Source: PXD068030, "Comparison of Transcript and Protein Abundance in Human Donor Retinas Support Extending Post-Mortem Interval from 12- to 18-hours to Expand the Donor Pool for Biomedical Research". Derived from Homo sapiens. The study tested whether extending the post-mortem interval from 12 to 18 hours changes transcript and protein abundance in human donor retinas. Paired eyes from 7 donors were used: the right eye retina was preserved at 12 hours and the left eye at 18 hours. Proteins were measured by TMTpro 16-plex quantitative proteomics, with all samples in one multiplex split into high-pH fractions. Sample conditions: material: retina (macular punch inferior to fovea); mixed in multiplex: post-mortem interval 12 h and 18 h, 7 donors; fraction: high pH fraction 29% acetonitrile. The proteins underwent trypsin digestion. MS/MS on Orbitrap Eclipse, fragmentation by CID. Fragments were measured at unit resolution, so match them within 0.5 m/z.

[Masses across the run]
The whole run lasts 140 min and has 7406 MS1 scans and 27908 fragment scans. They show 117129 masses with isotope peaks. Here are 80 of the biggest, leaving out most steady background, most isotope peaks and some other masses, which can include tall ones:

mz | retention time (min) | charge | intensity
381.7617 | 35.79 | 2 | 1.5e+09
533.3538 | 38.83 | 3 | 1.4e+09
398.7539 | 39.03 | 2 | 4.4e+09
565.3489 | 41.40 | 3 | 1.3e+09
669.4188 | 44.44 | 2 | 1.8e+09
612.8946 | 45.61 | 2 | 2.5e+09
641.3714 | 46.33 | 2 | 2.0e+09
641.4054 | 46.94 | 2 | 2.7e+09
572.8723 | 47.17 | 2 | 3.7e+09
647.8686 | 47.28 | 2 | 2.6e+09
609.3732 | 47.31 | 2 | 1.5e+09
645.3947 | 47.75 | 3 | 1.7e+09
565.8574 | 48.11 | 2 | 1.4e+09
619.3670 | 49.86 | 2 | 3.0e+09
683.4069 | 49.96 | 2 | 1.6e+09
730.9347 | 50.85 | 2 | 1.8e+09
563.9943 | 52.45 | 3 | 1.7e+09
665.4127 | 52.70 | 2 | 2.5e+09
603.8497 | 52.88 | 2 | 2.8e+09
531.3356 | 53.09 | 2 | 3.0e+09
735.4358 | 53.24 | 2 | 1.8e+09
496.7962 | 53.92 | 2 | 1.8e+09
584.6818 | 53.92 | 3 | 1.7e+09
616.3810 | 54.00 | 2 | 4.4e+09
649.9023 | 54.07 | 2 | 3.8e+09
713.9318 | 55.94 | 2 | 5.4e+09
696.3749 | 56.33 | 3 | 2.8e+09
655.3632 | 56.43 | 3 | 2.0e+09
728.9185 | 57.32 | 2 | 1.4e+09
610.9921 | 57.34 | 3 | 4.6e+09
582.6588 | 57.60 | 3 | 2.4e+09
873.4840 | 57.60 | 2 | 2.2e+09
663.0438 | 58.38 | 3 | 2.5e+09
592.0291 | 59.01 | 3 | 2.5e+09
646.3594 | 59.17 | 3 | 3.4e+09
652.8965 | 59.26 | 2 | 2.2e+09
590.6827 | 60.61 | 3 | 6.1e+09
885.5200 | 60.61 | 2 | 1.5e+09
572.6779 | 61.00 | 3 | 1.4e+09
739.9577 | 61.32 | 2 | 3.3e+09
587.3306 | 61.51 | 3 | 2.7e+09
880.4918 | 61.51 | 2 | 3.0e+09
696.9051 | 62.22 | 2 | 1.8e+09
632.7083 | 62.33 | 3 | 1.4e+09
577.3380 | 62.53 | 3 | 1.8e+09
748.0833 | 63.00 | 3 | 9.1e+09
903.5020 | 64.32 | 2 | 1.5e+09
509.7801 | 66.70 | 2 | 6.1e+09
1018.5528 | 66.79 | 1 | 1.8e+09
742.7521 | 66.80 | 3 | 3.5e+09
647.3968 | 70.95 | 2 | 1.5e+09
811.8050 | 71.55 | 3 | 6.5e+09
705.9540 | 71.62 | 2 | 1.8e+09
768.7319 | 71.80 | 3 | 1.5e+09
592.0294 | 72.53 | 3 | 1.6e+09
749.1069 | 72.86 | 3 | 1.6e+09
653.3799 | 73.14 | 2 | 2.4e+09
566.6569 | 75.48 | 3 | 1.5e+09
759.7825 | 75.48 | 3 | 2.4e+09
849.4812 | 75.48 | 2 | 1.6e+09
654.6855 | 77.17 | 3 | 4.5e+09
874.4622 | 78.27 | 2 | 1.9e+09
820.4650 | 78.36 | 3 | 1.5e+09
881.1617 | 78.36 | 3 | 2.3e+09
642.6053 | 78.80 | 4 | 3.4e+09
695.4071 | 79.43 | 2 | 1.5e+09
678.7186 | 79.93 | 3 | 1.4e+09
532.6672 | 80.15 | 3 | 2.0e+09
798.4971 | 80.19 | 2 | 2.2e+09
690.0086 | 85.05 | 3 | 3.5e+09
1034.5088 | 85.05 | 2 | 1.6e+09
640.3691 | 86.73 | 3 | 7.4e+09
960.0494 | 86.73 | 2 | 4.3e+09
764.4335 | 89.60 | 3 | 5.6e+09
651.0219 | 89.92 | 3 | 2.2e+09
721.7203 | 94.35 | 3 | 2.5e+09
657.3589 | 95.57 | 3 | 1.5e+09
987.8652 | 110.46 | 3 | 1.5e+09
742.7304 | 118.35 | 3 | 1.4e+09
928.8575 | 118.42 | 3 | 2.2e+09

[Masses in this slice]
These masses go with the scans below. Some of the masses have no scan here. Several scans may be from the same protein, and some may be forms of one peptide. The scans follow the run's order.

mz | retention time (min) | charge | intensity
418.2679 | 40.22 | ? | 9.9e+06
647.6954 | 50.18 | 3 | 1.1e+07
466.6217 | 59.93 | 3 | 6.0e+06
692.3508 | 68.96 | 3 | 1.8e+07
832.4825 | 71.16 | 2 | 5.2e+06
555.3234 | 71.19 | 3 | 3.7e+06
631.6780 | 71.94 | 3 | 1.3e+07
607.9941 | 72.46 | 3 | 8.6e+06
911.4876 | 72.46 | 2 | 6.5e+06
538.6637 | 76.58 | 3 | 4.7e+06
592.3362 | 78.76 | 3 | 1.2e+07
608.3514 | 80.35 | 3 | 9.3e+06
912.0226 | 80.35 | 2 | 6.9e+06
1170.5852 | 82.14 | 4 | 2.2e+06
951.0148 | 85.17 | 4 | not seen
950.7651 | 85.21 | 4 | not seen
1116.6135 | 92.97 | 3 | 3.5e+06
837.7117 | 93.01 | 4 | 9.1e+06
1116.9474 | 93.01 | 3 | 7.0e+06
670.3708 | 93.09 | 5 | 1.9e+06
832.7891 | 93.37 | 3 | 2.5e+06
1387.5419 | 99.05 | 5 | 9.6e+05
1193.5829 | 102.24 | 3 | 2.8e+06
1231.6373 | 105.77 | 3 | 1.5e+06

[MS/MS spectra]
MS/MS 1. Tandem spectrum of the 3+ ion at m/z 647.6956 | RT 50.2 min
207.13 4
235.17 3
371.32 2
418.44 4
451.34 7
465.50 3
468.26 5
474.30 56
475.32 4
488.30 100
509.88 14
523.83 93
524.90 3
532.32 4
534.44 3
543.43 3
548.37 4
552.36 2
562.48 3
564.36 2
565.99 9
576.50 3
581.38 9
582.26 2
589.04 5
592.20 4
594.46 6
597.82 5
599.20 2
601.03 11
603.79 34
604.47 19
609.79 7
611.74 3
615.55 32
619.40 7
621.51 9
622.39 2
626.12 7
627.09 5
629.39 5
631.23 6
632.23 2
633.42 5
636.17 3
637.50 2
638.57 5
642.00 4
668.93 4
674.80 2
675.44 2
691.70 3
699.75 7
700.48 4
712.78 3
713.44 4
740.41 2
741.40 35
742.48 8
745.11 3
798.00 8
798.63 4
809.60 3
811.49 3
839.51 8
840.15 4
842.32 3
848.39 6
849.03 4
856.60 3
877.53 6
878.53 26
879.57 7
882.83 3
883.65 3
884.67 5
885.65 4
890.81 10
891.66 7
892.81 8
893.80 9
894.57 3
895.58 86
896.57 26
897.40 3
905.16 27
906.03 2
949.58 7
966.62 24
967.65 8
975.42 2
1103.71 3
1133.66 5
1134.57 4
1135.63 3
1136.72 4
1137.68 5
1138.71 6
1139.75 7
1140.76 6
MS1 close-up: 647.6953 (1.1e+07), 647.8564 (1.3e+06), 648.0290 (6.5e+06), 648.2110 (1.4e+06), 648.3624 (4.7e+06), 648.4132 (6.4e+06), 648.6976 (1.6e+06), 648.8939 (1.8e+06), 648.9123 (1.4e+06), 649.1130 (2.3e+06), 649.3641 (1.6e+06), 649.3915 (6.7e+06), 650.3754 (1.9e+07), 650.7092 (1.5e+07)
Putative peptide: (+304.21)-YIC(+57.02)PHAPVRPVTLN 99%
Fragment assignments: 468.26 is b1, 488.30 is b5^2+, 523.83 is b6^2+, 552.36 is y10^2+, 565.99 is b12^3+, 581.38 is b2, 582.26 is b2 13C, 601.03 is y11^2+, 603.79 is b13^3+, 713.44 is a3, 741.40 is b3, 742.48 is b3 13C, 798.00 is b11^2+, 878.53 is y8-NH3, 879.57 is y8-NH3 13C, 895.58 is y8, 896.57 is y8 13C, 905.16 is b13^2+, 966.62 is y9, 967.65 is y9 13C, 975.42 is b5, 1103.71 is y10

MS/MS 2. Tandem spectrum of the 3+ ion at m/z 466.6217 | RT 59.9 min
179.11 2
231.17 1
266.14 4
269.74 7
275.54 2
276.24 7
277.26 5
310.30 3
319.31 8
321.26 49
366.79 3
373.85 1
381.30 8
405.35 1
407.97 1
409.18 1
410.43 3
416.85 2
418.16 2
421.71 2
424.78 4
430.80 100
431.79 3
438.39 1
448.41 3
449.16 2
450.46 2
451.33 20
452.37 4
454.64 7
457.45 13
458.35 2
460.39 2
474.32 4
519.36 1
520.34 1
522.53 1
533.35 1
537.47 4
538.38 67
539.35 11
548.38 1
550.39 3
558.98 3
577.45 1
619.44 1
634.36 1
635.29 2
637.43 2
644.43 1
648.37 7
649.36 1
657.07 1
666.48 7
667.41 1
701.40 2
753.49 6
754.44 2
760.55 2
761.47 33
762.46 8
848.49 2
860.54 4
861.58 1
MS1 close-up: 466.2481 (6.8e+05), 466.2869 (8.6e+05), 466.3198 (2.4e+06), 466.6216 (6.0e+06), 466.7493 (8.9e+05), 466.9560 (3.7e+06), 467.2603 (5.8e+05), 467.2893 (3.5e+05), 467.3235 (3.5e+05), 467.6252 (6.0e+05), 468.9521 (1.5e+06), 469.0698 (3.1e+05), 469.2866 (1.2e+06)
Putative peptide: (+304.21)-LDDLVSK(+304.21) 95%
Fragment assignments: 269.74 is y2^2+, 319.31 is y3^2+, 366.79 is y4-H2O^2+, 381.30 is b4^2+, 430.80 is b5^2+, 451.33 is y1, 452.37 is y1 13C, 474.32 is b6^2+, 538.38 is y2, 539.35 is y2 13C, 648.37 is b3, 649.36 is b3 13C, 761.47 is b4, 762.46 is b4 13C, 860.54 is b5, 861.58 is b5 13C

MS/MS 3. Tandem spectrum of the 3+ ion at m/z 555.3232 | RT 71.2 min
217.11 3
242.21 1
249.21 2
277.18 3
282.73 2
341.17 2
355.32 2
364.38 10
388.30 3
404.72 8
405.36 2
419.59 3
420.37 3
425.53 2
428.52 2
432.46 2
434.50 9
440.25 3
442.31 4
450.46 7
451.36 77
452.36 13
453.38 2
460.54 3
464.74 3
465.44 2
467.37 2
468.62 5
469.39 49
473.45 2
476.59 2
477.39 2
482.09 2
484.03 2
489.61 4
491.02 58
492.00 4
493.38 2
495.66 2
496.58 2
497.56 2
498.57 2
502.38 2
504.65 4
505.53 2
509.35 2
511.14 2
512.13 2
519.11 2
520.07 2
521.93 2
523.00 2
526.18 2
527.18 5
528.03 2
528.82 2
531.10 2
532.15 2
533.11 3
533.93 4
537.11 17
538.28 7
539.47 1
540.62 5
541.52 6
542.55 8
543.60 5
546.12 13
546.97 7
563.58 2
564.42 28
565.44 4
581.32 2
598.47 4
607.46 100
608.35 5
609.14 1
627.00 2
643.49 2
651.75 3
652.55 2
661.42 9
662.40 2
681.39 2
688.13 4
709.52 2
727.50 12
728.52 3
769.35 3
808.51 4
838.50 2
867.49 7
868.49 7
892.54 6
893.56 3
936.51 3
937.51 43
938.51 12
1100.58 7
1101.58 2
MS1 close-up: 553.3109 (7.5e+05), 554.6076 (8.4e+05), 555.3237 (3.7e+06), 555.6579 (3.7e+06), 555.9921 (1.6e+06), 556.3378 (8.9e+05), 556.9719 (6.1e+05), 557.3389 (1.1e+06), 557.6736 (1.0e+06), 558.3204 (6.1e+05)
Putative peptide: (+304.21)-EINFEYLK(+304.21) 99%
Fragment assignments: 364.38 is y3^2+, 451.36 is y1, 452.36 is y1 13C, 469.39 is b5^2+, 502.38 is y5^2+, 564.42 is y2, 565.44 is y2 13C, 607.46 is b7^2+, 661.42 is b3, 662.40 is b3 13C, 709.52 is y3-H2O, 727.50 is y3, 728.52 is y3 13C, 808.51 is b4, 937.51 is b5, 938.51 is b5 13C, 1100.58 is b6, 1101.58 is b6 13C

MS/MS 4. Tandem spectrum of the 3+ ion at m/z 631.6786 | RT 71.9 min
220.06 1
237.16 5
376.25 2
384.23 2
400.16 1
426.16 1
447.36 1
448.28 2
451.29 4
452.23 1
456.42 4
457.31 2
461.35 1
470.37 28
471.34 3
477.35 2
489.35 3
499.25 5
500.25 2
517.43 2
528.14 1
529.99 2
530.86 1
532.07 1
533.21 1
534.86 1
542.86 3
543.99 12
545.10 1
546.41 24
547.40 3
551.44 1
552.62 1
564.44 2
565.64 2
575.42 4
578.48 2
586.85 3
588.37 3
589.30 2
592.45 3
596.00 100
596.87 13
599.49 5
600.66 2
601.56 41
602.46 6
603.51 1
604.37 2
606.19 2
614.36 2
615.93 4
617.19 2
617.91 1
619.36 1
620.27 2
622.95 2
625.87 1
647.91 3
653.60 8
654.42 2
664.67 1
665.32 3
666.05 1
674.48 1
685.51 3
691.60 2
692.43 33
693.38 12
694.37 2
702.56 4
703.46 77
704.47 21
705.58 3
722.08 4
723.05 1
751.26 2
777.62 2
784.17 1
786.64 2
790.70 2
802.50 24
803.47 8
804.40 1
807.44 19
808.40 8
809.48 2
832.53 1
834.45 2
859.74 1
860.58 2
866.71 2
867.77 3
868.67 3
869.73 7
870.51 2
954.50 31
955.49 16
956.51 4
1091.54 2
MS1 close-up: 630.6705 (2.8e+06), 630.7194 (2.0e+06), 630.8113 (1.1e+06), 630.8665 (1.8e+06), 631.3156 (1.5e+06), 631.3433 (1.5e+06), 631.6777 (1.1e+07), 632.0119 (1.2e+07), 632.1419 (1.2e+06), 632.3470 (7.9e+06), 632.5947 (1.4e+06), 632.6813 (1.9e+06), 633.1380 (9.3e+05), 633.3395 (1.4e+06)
Putative peptide: (+304.21)-AIVDVHFDPTTAFR 99%
Fragment assignments: 470.37 is b6^2+, 489.35 is b2, 543.99 is b7^2+, 546.41 is y9^2+, 588.37 is b3, 589.30 is b3 13C, 596.00 is y10^2+, 601.56 is b8^2+, 685.51 is b4-H2O, 692.43 is y6, 693.38 is y6 13C, 703.46 is b4, 704.47 is b4 13C, 802.50 is b5, 803.47 is b5 13C, 807.44 is y7, 808.40 is y7 13C, 954.50 is y8, 955.49 is y8 13C

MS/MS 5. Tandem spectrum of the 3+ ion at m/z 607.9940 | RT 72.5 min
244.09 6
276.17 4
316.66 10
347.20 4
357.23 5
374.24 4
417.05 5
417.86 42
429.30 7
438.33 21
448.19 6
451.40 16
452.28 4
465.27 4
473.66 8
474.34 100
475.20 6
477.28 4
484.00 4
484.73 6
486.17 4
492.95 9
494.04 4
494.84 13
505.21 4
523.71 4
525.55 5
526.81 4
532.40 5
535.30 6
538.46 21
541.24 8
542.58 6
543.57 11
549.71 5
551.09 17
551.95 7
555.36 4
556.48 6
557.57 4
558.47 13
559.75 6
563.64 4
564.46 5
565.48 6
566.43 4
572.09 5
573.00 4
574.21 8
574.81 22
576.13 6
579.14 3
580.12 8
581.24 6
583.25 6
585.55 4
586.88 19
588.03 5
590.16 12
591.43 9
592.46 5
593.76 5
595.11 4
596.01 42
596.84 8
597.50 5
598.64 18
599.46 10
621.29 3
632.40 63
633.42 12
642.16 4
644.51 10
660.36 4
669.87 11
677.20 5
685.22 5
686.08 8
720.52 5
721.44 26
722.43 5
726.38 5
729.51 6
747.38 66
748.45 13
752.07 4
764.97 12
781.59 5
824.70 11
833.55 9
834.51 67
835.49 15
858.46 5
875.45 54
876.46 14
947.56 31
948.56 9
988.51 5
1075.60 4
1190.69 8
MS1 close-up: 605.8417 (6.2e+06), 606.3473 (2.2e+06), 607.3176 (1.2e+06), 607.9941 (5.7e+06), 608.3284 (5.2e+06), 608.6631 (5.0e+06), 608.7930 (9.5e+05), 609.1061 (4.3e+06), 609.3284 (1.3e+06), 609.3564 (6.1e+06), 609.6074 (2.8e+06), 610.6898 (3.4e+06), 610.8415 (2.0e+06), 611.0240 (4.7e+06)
Putative peptide: (+304.21)-WTELLQDPSTATR 99%
Fragment assignments: 276.17 is y2, 316.66 is y6^2+, 347.20 is y3, 374.24 is y7^2+, 417.86 is b4^2+, 438.33 is y8^2+, 448.19 is y4, 474.34 is b5^2+, 494.84 is y9^2+, 535.30 is y5, 538.46 is b6^2+, 564.46 is a2, 586.88 is b7-H2O^2+, 596.01 is b7^2+, 632.40 is y6, 633.42 is y6 13C, 644.51 is b8^2+, 721.44 is b3, 722.43 is b3 13C, 747.38 is y7, 748.45 is y7 13C, 764.97 is b11-H2O^2+, 824.70 is b12^2+, 834.51 is b4, 835.49 is b4 13C, 875.45 is y8, 876.46 is y8 13C, 947.56 is b5, 948.56 is b5 13C, 988.51 is y9, 1075.60 is b6, 1190.69 is b7

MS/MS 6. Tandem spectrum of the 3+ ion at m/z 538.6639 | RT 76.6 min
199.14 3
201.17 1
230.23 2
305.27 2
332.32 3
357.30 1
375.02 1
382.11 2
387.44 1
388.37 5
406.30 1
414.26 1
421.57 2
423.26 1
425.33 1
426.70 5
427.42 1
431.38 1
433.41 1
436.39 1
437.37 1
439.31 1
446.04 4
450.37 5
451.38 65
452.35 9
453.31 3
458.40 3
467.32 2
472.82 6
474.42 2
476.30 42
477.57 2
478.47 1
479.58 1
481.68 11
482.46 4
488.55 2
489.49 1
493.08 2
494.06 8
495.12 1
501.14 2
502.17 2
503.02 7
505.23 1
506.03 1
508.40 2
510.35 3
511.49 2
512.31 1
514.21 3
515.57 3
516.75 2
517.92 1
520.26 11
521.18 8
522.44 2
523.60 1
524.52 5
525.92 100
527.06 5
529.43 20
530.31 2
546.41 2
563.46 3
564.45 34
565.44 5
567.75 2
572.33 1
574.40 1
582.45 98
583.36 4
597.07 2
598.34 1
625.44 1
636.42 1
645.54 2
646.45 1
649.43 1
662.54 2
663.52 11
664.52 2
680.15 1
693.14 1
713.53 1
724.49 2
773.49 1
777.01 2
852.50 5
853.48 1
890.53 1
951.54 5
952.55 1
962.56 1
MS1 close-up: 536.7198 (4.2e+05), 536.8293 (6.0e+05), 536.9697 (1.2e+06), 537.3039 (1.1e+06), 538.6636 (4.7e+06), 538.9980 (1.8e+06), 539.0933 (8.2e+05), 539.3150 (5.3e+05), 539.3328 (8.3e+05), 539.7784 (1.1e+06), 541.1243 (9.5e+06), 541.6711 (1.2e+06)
Putative peptide: (+304.21)-DVDFAVVLK(+304.21) 90%
Fragment assignments: 332.32 is y3^2+, 426.70 is b5^2+, 451.38 is y1, 452.35 is y1 13C, 476.30 is b6^2+, 525.92 is b7^2+, 564.45 is y2, 565.44 is y2 13C, 582.45 is b8^2+, 663.52 is y3, 664.52 is y3 13C, 852.50 is b5, 853.48 is b5 13C, 951.54 is b6, 952.55 is b6 13C

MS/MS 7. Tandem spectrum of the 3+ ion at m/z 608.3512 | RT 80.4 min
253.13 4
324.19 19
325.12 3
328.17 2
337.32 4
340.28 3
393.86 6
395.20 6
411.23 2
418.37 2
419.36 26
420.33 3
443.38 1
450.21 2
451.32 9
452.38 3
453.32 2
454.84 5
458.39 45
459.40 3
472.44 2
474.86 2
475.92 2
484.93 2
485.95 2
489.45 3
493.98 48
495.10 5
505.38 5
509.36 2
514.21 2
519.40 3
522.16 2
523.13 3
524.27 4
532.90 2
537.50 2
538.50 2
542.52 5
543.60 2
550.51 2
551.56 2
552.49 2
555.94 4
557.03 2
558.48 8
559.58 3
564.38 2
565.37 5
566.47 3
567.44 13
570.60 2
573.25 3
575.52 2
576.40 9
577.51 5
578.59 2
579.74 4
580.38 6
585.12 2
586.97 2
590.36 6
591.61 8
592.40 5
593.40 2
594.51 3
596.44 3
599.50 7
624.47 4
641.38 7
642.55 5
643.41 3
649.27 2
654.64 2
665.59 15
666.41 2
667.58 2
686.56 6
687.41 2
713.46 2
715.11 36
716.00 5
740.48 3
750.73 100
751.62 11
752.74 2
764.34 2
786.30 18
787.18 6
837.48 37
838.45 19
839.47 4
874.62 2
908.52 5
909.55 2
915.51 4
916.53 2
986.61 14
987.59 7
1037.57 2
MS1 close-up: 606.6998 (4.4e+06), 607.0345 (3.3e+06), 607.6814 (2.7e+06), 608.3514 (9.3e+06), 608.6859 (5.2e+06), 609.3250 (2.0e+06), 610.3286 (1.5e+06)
Putative peptide: (+304.21)-IASPLEAPVFVAAPH 99%
Fragment assignments: 253.13 is y2, 324.19 is y3, 395.20 is y4, 419.36 is y8^2+, 454.84 is y9^2+, 458.39 is b6^2+, 493.98 is b7^2+, 558.48 is b3-H2O, 559.58 is b3-H2O 13C, 576.40 is b3, 641.38 is y6, 665.59 is b10^2+, 715.11 is b11^2+, 740.48 is y7, 750.73 is b12^2+, 786.30 is b13^2+, 837.48 is y8, 838.45 is y8 13C, 908.52 is y9, 909.55 is y9 13C, 915.51 is b6, 916.53 is b6 13C, 986.61 is b7, 987.59 is b7 13C, 1037.57 is y10

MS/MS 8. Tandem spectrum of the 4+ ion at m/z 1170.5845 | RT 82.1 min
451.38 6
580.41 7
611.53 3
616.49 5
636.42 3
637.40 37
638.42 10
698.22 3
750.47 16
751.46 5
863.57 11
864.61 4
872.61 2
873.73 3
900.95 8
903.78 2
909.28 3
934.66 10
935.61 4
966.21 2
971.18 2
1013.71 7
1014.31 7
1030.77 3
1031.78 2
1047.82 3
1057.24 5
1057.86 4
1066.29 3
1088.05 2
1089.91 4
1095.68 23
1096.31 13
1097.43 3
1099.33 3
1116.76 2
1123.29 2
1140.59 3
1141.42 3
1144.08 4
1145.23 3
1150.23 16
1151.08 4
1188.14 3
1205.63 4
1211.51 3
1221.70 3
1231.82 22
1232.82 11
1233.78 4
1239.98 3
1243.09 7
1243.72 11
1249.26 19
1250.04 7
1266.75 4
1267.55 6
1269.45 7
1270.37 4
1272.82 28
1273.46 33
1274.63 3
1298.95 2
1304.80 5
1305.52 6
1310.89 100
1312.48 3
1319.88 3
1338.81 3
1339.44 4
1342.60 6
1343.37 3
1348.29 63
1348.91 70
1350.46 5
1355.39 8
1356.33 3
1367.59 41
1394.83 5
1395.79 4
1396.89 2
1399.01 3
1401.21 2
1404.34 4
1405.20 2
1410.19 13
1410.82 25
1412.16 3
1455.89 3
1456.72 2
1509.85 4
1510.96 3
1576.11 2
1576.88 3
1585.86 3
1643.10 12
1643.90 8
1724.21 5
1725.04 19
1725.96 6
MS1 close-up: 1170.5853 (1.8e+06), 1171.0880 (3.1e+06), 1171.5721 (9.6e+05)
Putative peptide: (+304.21)-LGGLVQPHDGQC(+57.02)HLNEANEYTASNQMDYPSLALLGEK(+304.21) isolated at M+1 30%; (+304.21)-LGGLVQPHDGQC(+57.02)HLN(+0.98)EANEYTASNQMDYPSLALLGEK(+304.21) 25%; (+304.21)-LGGLVQPHDGQC(+57.02)HLNEAN(+0.98)EYTASNQMDYPSLALLGEK(+304.21) 15%; (+304.21)-LGGLVQPHDGQ(+0.98)C(+57.02)HLNEANEYTASNQMDYPSLALLGEK(+304.21) 10%; other 20%
Fragment assignments (first sequence): 451.38 is y1, 580.41 is y2, 637.40 is y3, 638.42 is y3 13C, 750.47 is y4, 751.46 is y4 13C, 863.57 is y5, 864.61 is y5 13C, 872.61 is b6, 934.66 is y6, 935.61 is y6 13C, 1047.82 is y7, 1095.68 is b27^3+, 1150.23 is b28^3+, 1221.70 is b9, 1231.82 is y9, 1232.82 is y9 13C, 1249.26 is b31^3+, 1272.82 is b32^3+, 1348.29 is b34^3+, 1394.83 is y10, 1395.79 is y10 13C, 1410.19 is b36^3+, 1455.89 is b24^2+, 1509.85 is y11, 1510.96 is y11 13C, 1643.10 is b27^2+

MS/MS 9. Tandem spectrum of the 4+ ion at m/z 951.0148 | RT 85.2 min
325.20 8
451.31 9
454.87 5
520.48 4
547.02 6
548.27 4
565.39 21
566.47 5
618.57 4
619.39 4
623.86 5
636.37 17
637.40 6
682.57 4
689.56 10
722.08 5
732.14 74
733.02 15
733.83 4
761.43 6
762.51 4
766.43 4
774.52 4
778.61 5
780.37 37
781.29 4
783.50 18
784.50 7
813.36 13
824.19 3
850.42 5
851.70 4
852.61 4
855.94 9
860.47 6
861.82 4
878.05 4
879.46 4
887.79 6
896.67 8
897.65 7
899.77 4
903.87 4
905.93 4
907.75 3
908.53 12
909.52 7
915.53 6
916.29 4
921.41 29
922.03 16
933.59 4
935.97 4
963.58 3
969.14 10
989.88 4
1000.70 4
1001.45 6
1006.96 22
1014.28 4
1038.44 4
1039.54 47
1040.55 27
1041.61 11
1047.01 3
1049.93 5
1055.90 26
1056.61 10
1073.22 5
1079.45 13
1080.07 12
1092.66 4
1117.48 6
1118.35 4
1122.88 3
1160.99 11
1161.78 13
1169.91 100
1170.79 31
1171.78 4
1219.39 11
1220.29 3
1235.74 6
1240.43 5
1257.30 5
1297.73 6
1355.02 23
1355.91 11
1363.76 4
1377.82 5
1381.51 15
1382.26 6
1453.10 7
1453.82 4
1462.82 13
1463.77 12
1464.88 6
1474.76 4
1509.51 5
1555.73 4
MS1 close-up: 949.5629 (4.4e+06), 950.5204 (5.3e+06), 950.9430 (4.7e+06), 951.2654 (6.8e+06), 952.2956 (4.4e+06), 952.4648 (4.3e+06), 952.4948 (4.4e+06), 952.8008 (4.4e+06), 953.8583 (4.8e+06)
Putative peptide: (+304.21)-VEVEFMPVQVPNDEEK(+304.21)N(+0.98)DPVLFANK(+304.21) 80%; (+304.21)-VEVEFMPVQVPN(+0.98)DEEK(+304.21)NDPVLFANK(+304.21) 10%; (+304.21)-VEVEFMPVQVPNDEEK(+304.21)NDPVLFANK(+304.21) isolated at M+1 10%
Fragment assignments (first sequence): 451.31 is y1, 565.39 is y2, 566.47 is y2 13C, 636.37 is y3, 637.40 is y3 13C, 732.14 is b10^2+, 761.43 is b4, 766.43 is y4-NH3, 780.37 is y15^3+ or b11^2+, 783.50 is y4, 784.50 is y4 13C, 878.05 is y10^2+, 896.67 is y5, 908.53 is b5, 909.52 is b5 13C, 1006.96 is y12^2+, 1039.54 is b6, 1040.55 is b6 13C, 1092.66 is y7, 1169.91 is y15^2+, 1235.74 is b8, 1297.73 is b17^2+, 1355.02 is b18^2+, 1363.76 is b9, 1462.82 is b10, 1463.77 is b10 13C

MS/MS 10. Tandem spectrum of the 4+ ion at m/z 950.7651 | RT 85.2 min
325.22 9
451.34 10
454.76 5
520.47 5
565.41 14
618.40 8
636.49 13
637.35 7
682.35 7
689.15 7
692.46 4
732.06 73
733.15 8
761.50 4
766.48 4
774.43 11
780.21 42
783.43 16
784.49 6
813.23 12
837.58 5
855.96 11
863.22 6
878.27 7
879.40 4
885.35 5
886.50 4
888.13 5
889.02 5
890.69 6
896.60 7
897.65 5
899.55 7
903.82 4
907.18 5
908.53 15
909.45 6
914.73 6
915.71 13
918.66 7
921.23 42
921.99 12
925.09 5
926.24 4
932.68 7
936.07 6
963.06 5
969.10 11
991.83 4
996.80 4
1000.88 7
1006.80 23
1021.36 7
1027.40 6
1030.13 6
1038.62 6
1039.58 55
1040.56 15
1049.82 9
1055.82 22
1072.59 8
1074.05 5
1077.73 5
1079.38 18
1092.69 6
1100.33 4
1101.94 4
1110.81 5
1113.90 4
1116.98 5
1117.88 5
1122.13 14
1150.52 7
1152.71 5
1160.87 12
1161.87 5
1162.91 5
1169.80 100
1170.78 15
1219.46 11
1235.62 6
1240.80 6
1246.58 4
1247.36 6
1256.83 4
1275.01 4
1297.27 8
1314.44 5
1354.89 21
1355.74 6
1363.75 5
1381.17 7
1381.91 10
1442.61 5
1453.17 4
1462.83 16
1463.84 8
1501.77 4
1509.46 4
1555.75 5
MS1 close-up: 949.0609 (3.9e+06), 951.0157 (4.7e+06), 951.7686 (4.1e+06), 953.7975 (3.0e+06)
Putative peptide: (+304.21)-VEVEFMPVQVPNDEEK(+304.21)NDPVLFANK(+304.21) 99%
Fragment assignments: 451.34 is y1, 565.41 is y2, 636.49 is y3, 637.35 is y3 13C, 732.06 is b10^2+, 761.50 is b4, 766.48 is y4-NH3, 780.21 is y15^3+, 783.43 is y4, 784.49 is y4 13C, 813.23 is y16^3+, 837.58 is b12^2+, 855.96 is y17^3+, 896.60 is y5, 897.65 is y5 13C, 908.53 is b5, 909.45 is b5 13C, 921.23 is y19^3+, 1006.80 is y12^2+, 1039.58 is b6, 1040.56 is b6 13C, 1092.69 is y7, 1160.87 is y15-H2O^2+, 1169.80 is y15^2+, 1219.46 is y16^2+, 1235.62 is b8, 1297.27 is b17^2+, 1354.89 is b18^2+, 1363.75 is b9, 1462.83 is b10, 1463.84 is b10 13C, 1509.46 is b21^2+

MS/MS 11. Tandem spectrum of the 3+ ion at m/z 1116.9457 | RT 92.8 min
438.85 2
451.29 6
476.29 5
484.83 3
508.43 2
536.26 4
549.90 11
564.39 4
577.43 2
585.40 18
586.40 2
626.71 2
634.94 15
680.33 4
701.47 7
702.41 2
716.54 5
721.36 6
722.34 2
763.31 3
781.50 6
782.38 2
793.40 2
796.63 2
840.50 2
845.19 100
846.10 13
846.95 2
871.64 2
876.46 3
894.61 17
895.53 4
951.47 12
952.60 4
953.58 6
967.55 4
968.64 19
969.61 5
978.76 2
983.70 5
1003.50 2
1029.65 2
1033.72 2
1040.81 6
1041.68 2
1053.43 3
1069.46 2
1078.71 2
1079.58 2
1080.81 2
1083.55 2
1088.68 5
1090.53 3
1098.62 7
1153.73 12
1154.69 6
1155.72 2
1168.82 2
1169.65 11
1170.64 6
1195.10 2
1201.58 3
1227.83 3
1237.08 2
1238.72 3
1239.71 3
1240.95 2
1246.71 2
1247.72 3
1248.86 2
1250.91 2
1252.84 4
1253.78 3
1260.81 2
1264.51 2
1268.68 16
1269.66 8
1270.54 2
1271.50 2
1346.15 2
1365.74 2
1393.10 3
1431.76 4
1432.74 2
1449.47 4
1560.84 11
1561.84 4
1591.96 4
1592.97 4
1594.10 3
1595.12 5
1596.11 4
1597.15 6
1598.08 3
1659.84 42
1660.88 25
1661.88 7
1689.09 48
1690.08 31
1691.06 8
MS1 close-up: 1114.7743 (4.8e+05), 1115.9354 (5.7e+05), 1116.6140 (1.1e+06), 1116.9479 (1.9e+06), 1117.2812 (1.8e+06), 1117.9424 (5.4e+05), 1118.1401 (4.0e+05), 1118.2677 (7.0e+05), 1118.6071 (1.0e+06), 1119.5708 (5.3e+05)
Putative peptide: (+304.21)-DMETIGFAVYEVPPELVGQPAVHLK(+304.21) isolated at M+1 99%
Fragment assignments: 451.29 is y1, 484.83 is y6^2+, 549.90 is b7^2+, 564.39 is y2, 577.43 is y8^2+, 585.40 is b8^2+, 634.94 is b9^2+, 680.33 is b3, 701.47 is y3, 702.41 is y3 13C, 781.50 is b4, 782.38 is b4 13C, 796.63 is y12^2+, 845.19 is y13^2+, 871.64 is y5, 876.46 is b5-H2O, 894.61 is y14^2+ or b5, 951.47 is b6, 952.60 is b6 13C, 968.64 is y6, 969.61 is y6 13C, 1040.81 is y16^2+, 1098.62 is b7, 1153.73 is y8, 1154.69 is y8 13C, 1169.65 is b8, 1170.64 is b8 13C, 1227.83 is y20^2+, 1252.84 is y9, 1253.78 is y9 13C, 1268.68 is b9, 1269.66 is b9 13C, 1431.76 is b10, 1432.74 is b10 13C, 1449.47 is b24^2+, 1560.84 is b11, 1561.84 is b11 13C, 1591.96 is y12, 1592.97 is y12 13C, 1659.84 is b12, 1660.88 is b12 13C, 1689.09 is y13, 1690.08 is y13 13C

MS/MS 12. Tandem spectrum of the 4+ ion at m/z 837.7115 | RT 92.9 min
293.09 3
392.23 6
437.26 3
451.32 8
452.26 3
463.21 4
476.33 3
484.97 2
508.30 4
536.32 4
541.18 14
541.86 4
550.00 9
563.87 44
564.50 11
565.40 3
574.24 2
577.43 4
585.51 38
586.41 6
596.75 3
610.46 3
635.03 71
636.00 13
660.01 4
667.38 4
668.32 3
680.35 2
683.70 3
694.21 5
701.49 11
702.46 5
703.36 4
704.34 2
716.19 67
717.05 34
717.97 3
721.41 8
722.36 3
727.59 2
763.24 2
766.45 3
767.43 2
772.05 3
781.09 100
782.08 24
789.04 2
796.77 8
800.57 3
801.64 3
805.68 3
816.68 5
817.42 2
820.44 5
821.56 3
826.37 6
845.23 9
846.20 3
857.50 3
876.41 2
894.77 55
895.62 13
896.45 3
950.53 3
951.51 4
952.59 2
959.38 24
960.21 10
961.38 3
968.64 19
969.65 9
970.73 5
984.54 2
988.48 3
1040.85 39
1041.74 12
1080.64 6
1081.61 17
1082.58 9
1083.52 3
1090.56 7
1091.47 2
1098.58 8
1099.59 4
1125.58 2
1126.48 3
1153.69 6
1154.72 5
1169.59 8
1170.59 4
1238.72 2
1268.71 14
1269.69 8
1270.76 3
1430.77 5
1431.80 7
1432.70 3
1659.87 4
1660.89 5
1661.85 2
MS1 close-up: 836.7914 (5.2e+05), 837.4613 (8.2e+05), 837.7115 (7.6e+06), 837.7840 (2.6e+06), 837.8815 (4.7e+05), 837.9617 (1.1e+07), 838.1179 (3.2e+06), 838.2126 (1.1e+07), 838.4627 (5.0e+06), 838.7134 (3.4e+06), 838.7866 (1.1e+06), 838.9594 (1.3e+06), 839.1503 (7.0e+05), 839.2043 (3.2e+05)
Putative peptide: (+304.21)-DMETIGFAVYEVPPELVGQPAVHLK(+304.21) 99%
Fragment assignments: 392.23 is a1, 451.32 is y1, 452.26 is y1 13C, 550.00 is b7^2+, 563.87 is y13^3+, 564.50 is y2, 565.40 is y2 13C, 577.43 is y8^2+, 585.51 is b8^2+, 635.03 is b9^2+, 680.35 is b3, 701.49 is y3, 702.46 is y3 13C, 781.09 is b11^2+, 796.77 is y12^2+, 800.57 is y4, 845.23 is y13^2+, 894.77 is y14^2+, 951.51 is b6, 952.59 is b6 13C, 959.38 is y15^2+, 968.64 is y6, 969.65 is y6 13C, 1040.85 is y16^2+, 1098.58 is b7, 1099.59 is b7 13C, 1125.58 is y18^2+, 1153.69 is y8, 1154.72 is y8 13C, 1169.59 is b8, 1170.59 is b8 13C, 1268.71 is b9, 1269.69 is b9 13C, 1431.80 is b10, 1432.70 is b10 13C, 1659.87 is b12, 1660.89 is b12 13C

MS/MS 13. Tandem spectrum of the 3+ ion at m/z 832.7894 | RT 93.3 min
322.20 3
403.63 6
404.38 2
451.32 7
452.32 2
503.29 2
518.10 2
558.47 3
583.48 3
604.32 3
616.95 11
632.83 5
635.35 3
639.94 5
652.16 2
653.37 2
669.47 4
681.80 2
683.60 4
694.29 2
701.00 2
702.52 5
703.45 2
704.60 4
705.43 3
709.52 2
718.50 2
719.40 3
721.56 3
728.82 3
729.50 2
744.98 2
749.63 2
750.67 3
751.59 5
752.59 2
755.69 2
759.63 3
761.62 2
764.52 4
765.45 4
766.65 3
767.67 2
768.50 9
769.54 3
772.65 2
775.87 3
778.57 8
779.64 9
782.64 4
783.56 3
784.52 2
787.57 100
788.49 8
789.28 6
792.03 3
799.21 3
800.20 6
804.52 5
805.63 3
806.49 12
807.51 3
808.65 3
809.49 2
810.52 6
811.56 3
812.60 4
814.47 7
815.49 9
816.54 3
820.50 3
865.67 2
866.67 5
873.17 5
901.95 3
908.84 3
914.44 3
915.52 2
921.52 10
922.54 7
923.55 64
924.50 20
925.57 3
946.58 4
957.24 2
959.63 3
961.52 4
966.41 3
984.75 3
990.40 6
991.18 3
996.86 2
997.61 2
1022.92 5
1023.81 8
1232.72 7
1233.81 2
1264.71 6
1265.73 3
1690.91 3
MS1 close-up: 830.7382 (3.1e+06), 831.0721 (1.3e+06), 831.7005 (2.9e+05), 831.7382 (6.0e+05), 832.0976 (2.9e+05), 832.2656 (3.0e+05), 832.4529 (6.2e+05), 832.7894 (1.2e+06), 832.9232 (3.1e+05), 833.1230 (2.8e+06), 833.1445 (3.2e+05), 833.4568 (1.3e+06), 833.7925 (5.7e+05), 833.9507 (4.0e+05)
Putative peptide: (+304.21)-SDVGFLPPFPTLDPEEK(+304.21) 99%
Fragment assignments: 451.32 is y1, 452.32 is y1 13C, 616.95 is y8^2+, 632.83 is b9^2+, 709.52 is y3, 779.64 is b12-H2O^2+, 787.57 is y11^2+, 806.49 is y4, 807.51 is y4 13C, 810.52 is b5, 811.56 is b5 13C, 921.52 is y5, 922.54 is y5 13C, 923.55 is b6, 924.50 is b6 13C, 1023.81 is b16^2+, 1232.72 is y8, 1233.81 is y8 13C, 1264.71 is b9, 1265.73 is b9 13C, 1690.91 is b13

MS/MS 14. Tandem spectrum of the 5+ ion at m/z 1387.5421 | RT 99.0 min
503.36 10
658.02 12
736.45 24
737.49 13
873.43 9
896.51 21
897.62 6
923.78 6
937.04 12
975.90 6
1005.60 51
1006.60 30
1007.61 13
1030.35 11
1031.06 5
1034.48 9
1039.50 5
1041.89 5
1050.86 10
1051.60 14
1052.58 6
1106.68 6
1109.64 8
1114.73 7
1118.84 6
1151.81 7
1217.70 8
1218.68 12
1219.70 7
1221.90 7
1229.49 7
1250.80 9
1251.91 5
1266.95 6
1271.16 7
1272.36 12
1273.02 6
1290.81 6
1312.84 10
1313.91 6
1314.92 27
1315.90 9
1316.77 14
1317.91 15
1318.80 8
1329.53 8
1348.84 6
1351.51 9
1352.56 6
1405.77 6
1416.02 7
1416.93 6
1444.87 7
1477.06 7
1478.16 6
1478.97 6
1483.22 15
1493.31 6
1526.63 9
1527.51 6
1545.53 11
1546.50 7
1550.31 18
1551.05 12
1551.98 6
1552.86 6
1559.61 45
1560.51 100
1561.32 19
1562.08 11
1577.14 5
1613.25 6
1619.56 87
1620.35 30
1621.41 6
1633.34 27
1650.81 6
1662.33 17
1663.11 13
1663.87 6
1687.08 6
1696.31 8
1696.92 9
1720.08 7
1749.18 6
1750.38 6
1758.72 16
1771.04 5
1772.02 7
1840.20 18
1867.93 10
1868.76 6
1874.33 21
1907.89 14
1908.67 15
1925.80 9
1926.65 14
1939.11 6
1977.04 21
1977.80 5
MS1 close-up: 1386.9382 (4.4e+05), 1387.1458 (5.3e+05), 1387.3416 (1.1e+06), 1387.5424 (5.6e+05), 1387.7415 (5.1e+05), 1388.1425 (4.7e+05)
Putative peptide: no peptide assigned

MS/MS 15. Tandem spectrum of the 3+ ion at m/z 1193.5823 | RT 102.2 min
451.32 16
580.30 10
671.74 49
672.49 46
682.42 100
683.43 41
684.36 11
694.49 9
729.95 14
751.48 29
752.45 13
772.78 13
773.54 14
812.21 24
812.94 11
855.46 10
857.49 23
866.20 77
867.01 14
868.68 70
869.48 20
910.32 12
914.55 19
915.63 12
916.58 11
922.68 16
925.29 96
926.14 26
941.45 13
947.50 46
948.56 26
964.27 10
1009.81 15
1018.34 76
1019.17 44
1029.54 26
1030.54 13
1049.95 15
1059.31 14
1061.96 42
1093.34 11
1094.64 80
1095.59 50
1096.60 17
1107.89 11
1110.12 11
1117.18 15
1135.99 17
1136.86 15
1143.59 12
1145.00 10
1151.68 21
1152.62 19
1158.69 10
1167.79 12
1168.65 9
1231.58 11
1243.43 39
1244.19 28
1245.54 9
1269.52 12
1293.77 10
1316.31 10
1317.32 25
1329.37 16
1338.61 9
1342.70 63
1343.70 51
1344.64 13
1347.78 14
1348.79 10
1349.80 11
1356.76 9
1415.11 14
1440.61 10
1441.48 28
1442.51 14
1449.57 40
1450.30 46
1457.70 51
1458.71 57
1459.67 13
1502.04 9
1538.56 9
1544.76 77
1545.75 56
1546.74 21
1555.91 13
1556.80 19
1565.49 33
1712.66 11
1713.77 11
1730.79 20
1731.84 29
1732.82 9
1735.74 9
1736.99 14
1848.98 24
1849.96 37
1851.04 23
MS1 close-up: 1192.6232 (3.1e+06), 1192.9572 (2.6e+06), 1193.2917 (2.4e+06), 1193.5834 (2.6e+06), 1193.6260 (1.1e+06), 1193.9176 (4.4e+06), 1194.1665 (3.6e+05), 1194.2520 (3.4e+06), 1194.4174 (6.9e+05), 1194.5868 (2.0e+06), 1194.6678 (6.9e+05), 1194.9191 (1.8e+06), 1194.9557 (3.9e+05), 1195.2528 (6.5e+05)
Putative peptide: (+304.21)-FTEPPAFGPVC(+57.02)DLLWSDPSEDYGNEK(+304.21) 99%
Fragment assignments: 451.32 is y1, 682.42 is b3, 683.43 is b3 13C, 694.49 is y3, 751.48 is y4, 752.45 is y4 13C, 866.20 is y12^2+, 868.68 is b13^2+, 914.55 is y5, 915.63 is y5 13C, 922.68 is y13^2+, 925.29 is b14^2+, 947.50 is b6, 948.56 is b6 13C, 1018.34 is b15^2+, 1029.54 is y6, 1030.54 is y6 13C, 1061.96 is b16^2+, 1094.64 is b7, 1095.59 is b7 13C, 1110.12 is b17-H2O^2+, 1151.68 is b8, 1152.62 is b8 13C, 1158.69 is y7, 1167.79 is b18^2+, 1243.43 is y19^2+, 1245.54 is y8, 1342.70 is y9, 1343.70 is y9 13C, 1347.78 is b10, 1348.79 is b10 13C, 1449.57 is y23^2+, 1457.70 is y10, 1458.71 is y10 13C, 1544.76 is y11, 1545.75 is y11 13C, 1730.79 is y12, 1848.98 is b14

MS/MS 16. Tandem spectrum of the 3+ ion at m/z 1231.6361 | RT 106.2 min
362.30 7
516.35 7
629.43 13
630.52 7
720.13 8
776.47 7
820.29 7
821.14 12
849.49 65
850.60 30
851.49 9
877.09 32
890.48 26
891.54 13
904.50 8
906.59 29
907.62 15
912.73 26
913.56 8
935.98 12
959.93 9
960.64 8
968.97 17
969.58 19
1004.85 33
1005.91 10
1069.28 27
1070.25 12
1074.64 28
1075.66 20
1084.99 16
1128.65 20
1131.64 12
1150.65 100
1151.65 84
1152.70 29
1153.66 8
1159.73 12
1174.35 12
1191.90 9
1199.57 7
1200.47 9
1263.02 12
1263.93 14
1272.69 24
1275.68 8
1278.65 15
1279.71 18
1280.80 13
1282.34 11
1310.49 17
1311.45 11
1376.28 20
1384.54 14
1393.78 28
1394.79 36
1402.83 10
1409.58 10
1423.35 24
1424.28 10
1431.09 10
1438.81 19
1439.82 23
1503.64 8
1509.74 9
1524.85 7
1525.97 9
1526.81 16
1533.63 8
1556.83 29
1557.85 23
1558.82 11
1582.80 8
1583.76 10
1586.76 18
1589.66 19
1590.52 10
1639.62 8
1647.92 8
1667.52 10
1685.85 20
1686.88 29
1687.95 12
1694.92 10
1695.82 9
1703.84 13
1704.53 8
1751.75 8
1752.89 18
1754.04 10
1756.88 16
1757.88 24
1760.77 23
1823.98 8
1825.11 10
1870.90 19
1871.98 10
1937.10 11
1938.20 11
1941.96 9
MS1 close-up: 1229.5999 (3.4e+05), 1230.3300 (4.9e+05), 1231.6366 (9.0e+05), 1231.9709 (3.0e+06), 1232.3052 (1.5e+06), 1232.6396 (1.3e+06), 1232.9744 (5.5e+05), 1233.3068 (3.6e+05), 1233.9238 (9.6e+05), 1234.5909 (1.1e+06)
Putative peptide: (+304.21)-GPPPPVGPAGSGYSGGLALAEYDQPYGGFLDILR 99%
Fragment assignments: 362.30 is b1, 516.35 is y4, 629.43 is y5, 630.52 is y5 13C, 720.13 is b13^2+, 776.47 is y6, 849.49 is b6, 850.60 is b6 13C, 877.09 is b17^2+, 890.48 is y8, 891.54 is y8 13C, 906.59 is b7, 907.62 is b7 13C, 912.73 is b18^2+, 968.97 is b19^2+, 1004.85 is b20^2+, 1069.28 is b21^2+, 1074.64 is b9, 1075.66 is b9 13C, 1131.64 is b10, 1150.65 is y10, 1151.65 is y10 13C, 1275.68 is b12, 1278.65 is y11, 1310.49 is y25^2+, 1393.78 is y12, 1431.09 is b27^2+, 1438.81 is b13, 1525.97 is b14, 1556.83 is y13, 1557.85 is y13 13C, 1582.80 is b15, 1589.66 is b30^2+, 1685.85 is y14, 1703.84 is b32^2+, 1752.89 is b17, 1754.04 is b17 13C, 1756.88 is y15, 1823.98 is b18, 1825.11 is b18 13C, 1937.10 is b19, 1938.20 is b19 13C

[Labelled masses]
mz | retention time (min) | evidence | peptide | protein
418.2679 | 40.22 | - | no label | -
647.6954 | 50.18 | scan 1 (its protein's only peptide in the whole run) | (+304.21)-YIC(+57.02)PHAPVRPVTLN | LYPLA1 (rests on one peptide)
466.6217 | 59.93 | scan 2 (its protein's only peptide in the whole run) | (+304.21)-LDDLVSK(+304.21) | YKT6 (rests on one peptide)
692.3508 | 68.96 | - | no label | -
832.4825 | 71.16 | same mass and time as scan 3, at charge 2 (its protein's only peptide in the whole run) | (+304.21)-EINFEYLK(+304.21) | GOLGA1 (rests on one peptide)
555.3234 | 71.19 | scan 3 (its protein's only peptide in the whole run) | (+304.21)-EINFEYLK(+304.21) | GOLGA1 (rests on one peptide)
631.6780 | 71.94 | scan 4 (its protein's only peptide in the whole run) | (+304.21)-AIVDVHFDPTTAFR | AGRN (rests on one peptide)
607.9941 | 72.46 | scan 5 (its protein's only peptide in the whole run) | (+304.21)-WTELLQDPSTATR | STX6 (rests on one peptide)
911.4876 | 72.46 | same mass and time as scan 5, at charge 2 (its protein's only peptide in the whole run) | (+304.21)-WTELLQDPSTATR | STX6 (rests on one peptide)
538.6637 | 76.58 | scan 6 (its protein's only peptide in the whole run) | (+304.21)-DVDFAVVLK(+304.21) | RHPN2 (rests on one peptide)
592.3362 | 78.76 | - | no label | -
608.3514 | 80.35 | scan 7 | (+304.21)-IASPLEAPVFVAAPH | LPCAT2
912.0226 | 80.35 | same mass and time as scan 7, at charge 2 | (+304.21)-IASPLEAPVFVAAPH | LPCAT2
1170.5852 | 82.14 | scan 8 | (+304.21)-LGGLVQPHDGQC(+57.02)HLNEANEYTASNQMDYPSLALLGEK(+304.21) isolated at M+1 (only a guess) | ITGB5, if the peptide is right
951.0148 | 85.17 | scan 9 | (+304.21)-VEVEFMPVQVPNDEEK(+304.21)N(+0.98)DPVLFANK(+304.21) (modification uncertain) | LPCAT2
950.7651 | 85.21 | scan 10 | (+304.21)-VEVEFMPVQVPNDEEK(+304.21)NDPVLFANK(+304.21) | LPCAT2
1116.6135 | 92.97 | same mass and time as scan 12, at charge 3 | (+304.21)-DMETIGFAVYEVPPELVGQPAVHLK(+304.21) | CAPN1
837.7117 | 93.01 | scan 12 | (+304.21)-DMETIGFAVYEVPPELVGQPAVHLK(+304.21) | CAPN1
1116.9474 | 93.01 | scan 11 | (+304.21)-DMETIGFAVYEVPPELVGQPAVHLK(+304.21) isolated at M+1 | CAPN1
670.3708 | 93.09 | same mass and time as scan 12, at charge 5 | (+304.21)-DMETIGFAVYEVPPELVGQPAVHLK(+304.21) | CAPN1
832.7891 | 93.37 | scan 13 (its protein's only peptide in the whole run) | (+304.21)-SDVGFLPPFPTLDPEEK(+304.21) | AFM (rests on one peptide)
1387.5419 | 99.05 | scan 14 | no label | -
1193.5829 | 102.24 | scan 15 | (+304.21)-FTEPPAFGPVC(+57.02)DLLWSDPSEDYGNEK(+304.21) | PPP3CC
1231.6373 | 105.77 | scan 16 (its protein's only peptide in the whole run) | (+304.21)-GPPPPVGPAGSGYSGGLALAEYDQPYGGFLDILR | GAK (rests on one peptide)

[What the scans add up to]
- Scans 7, 9 and 10: 2 peptides of Lysophosphatidylcholine acyltransferase 2 (LPCAT2, Q7L5N7). These scans cover residues 132-146 and 281-305 of its 544 residues.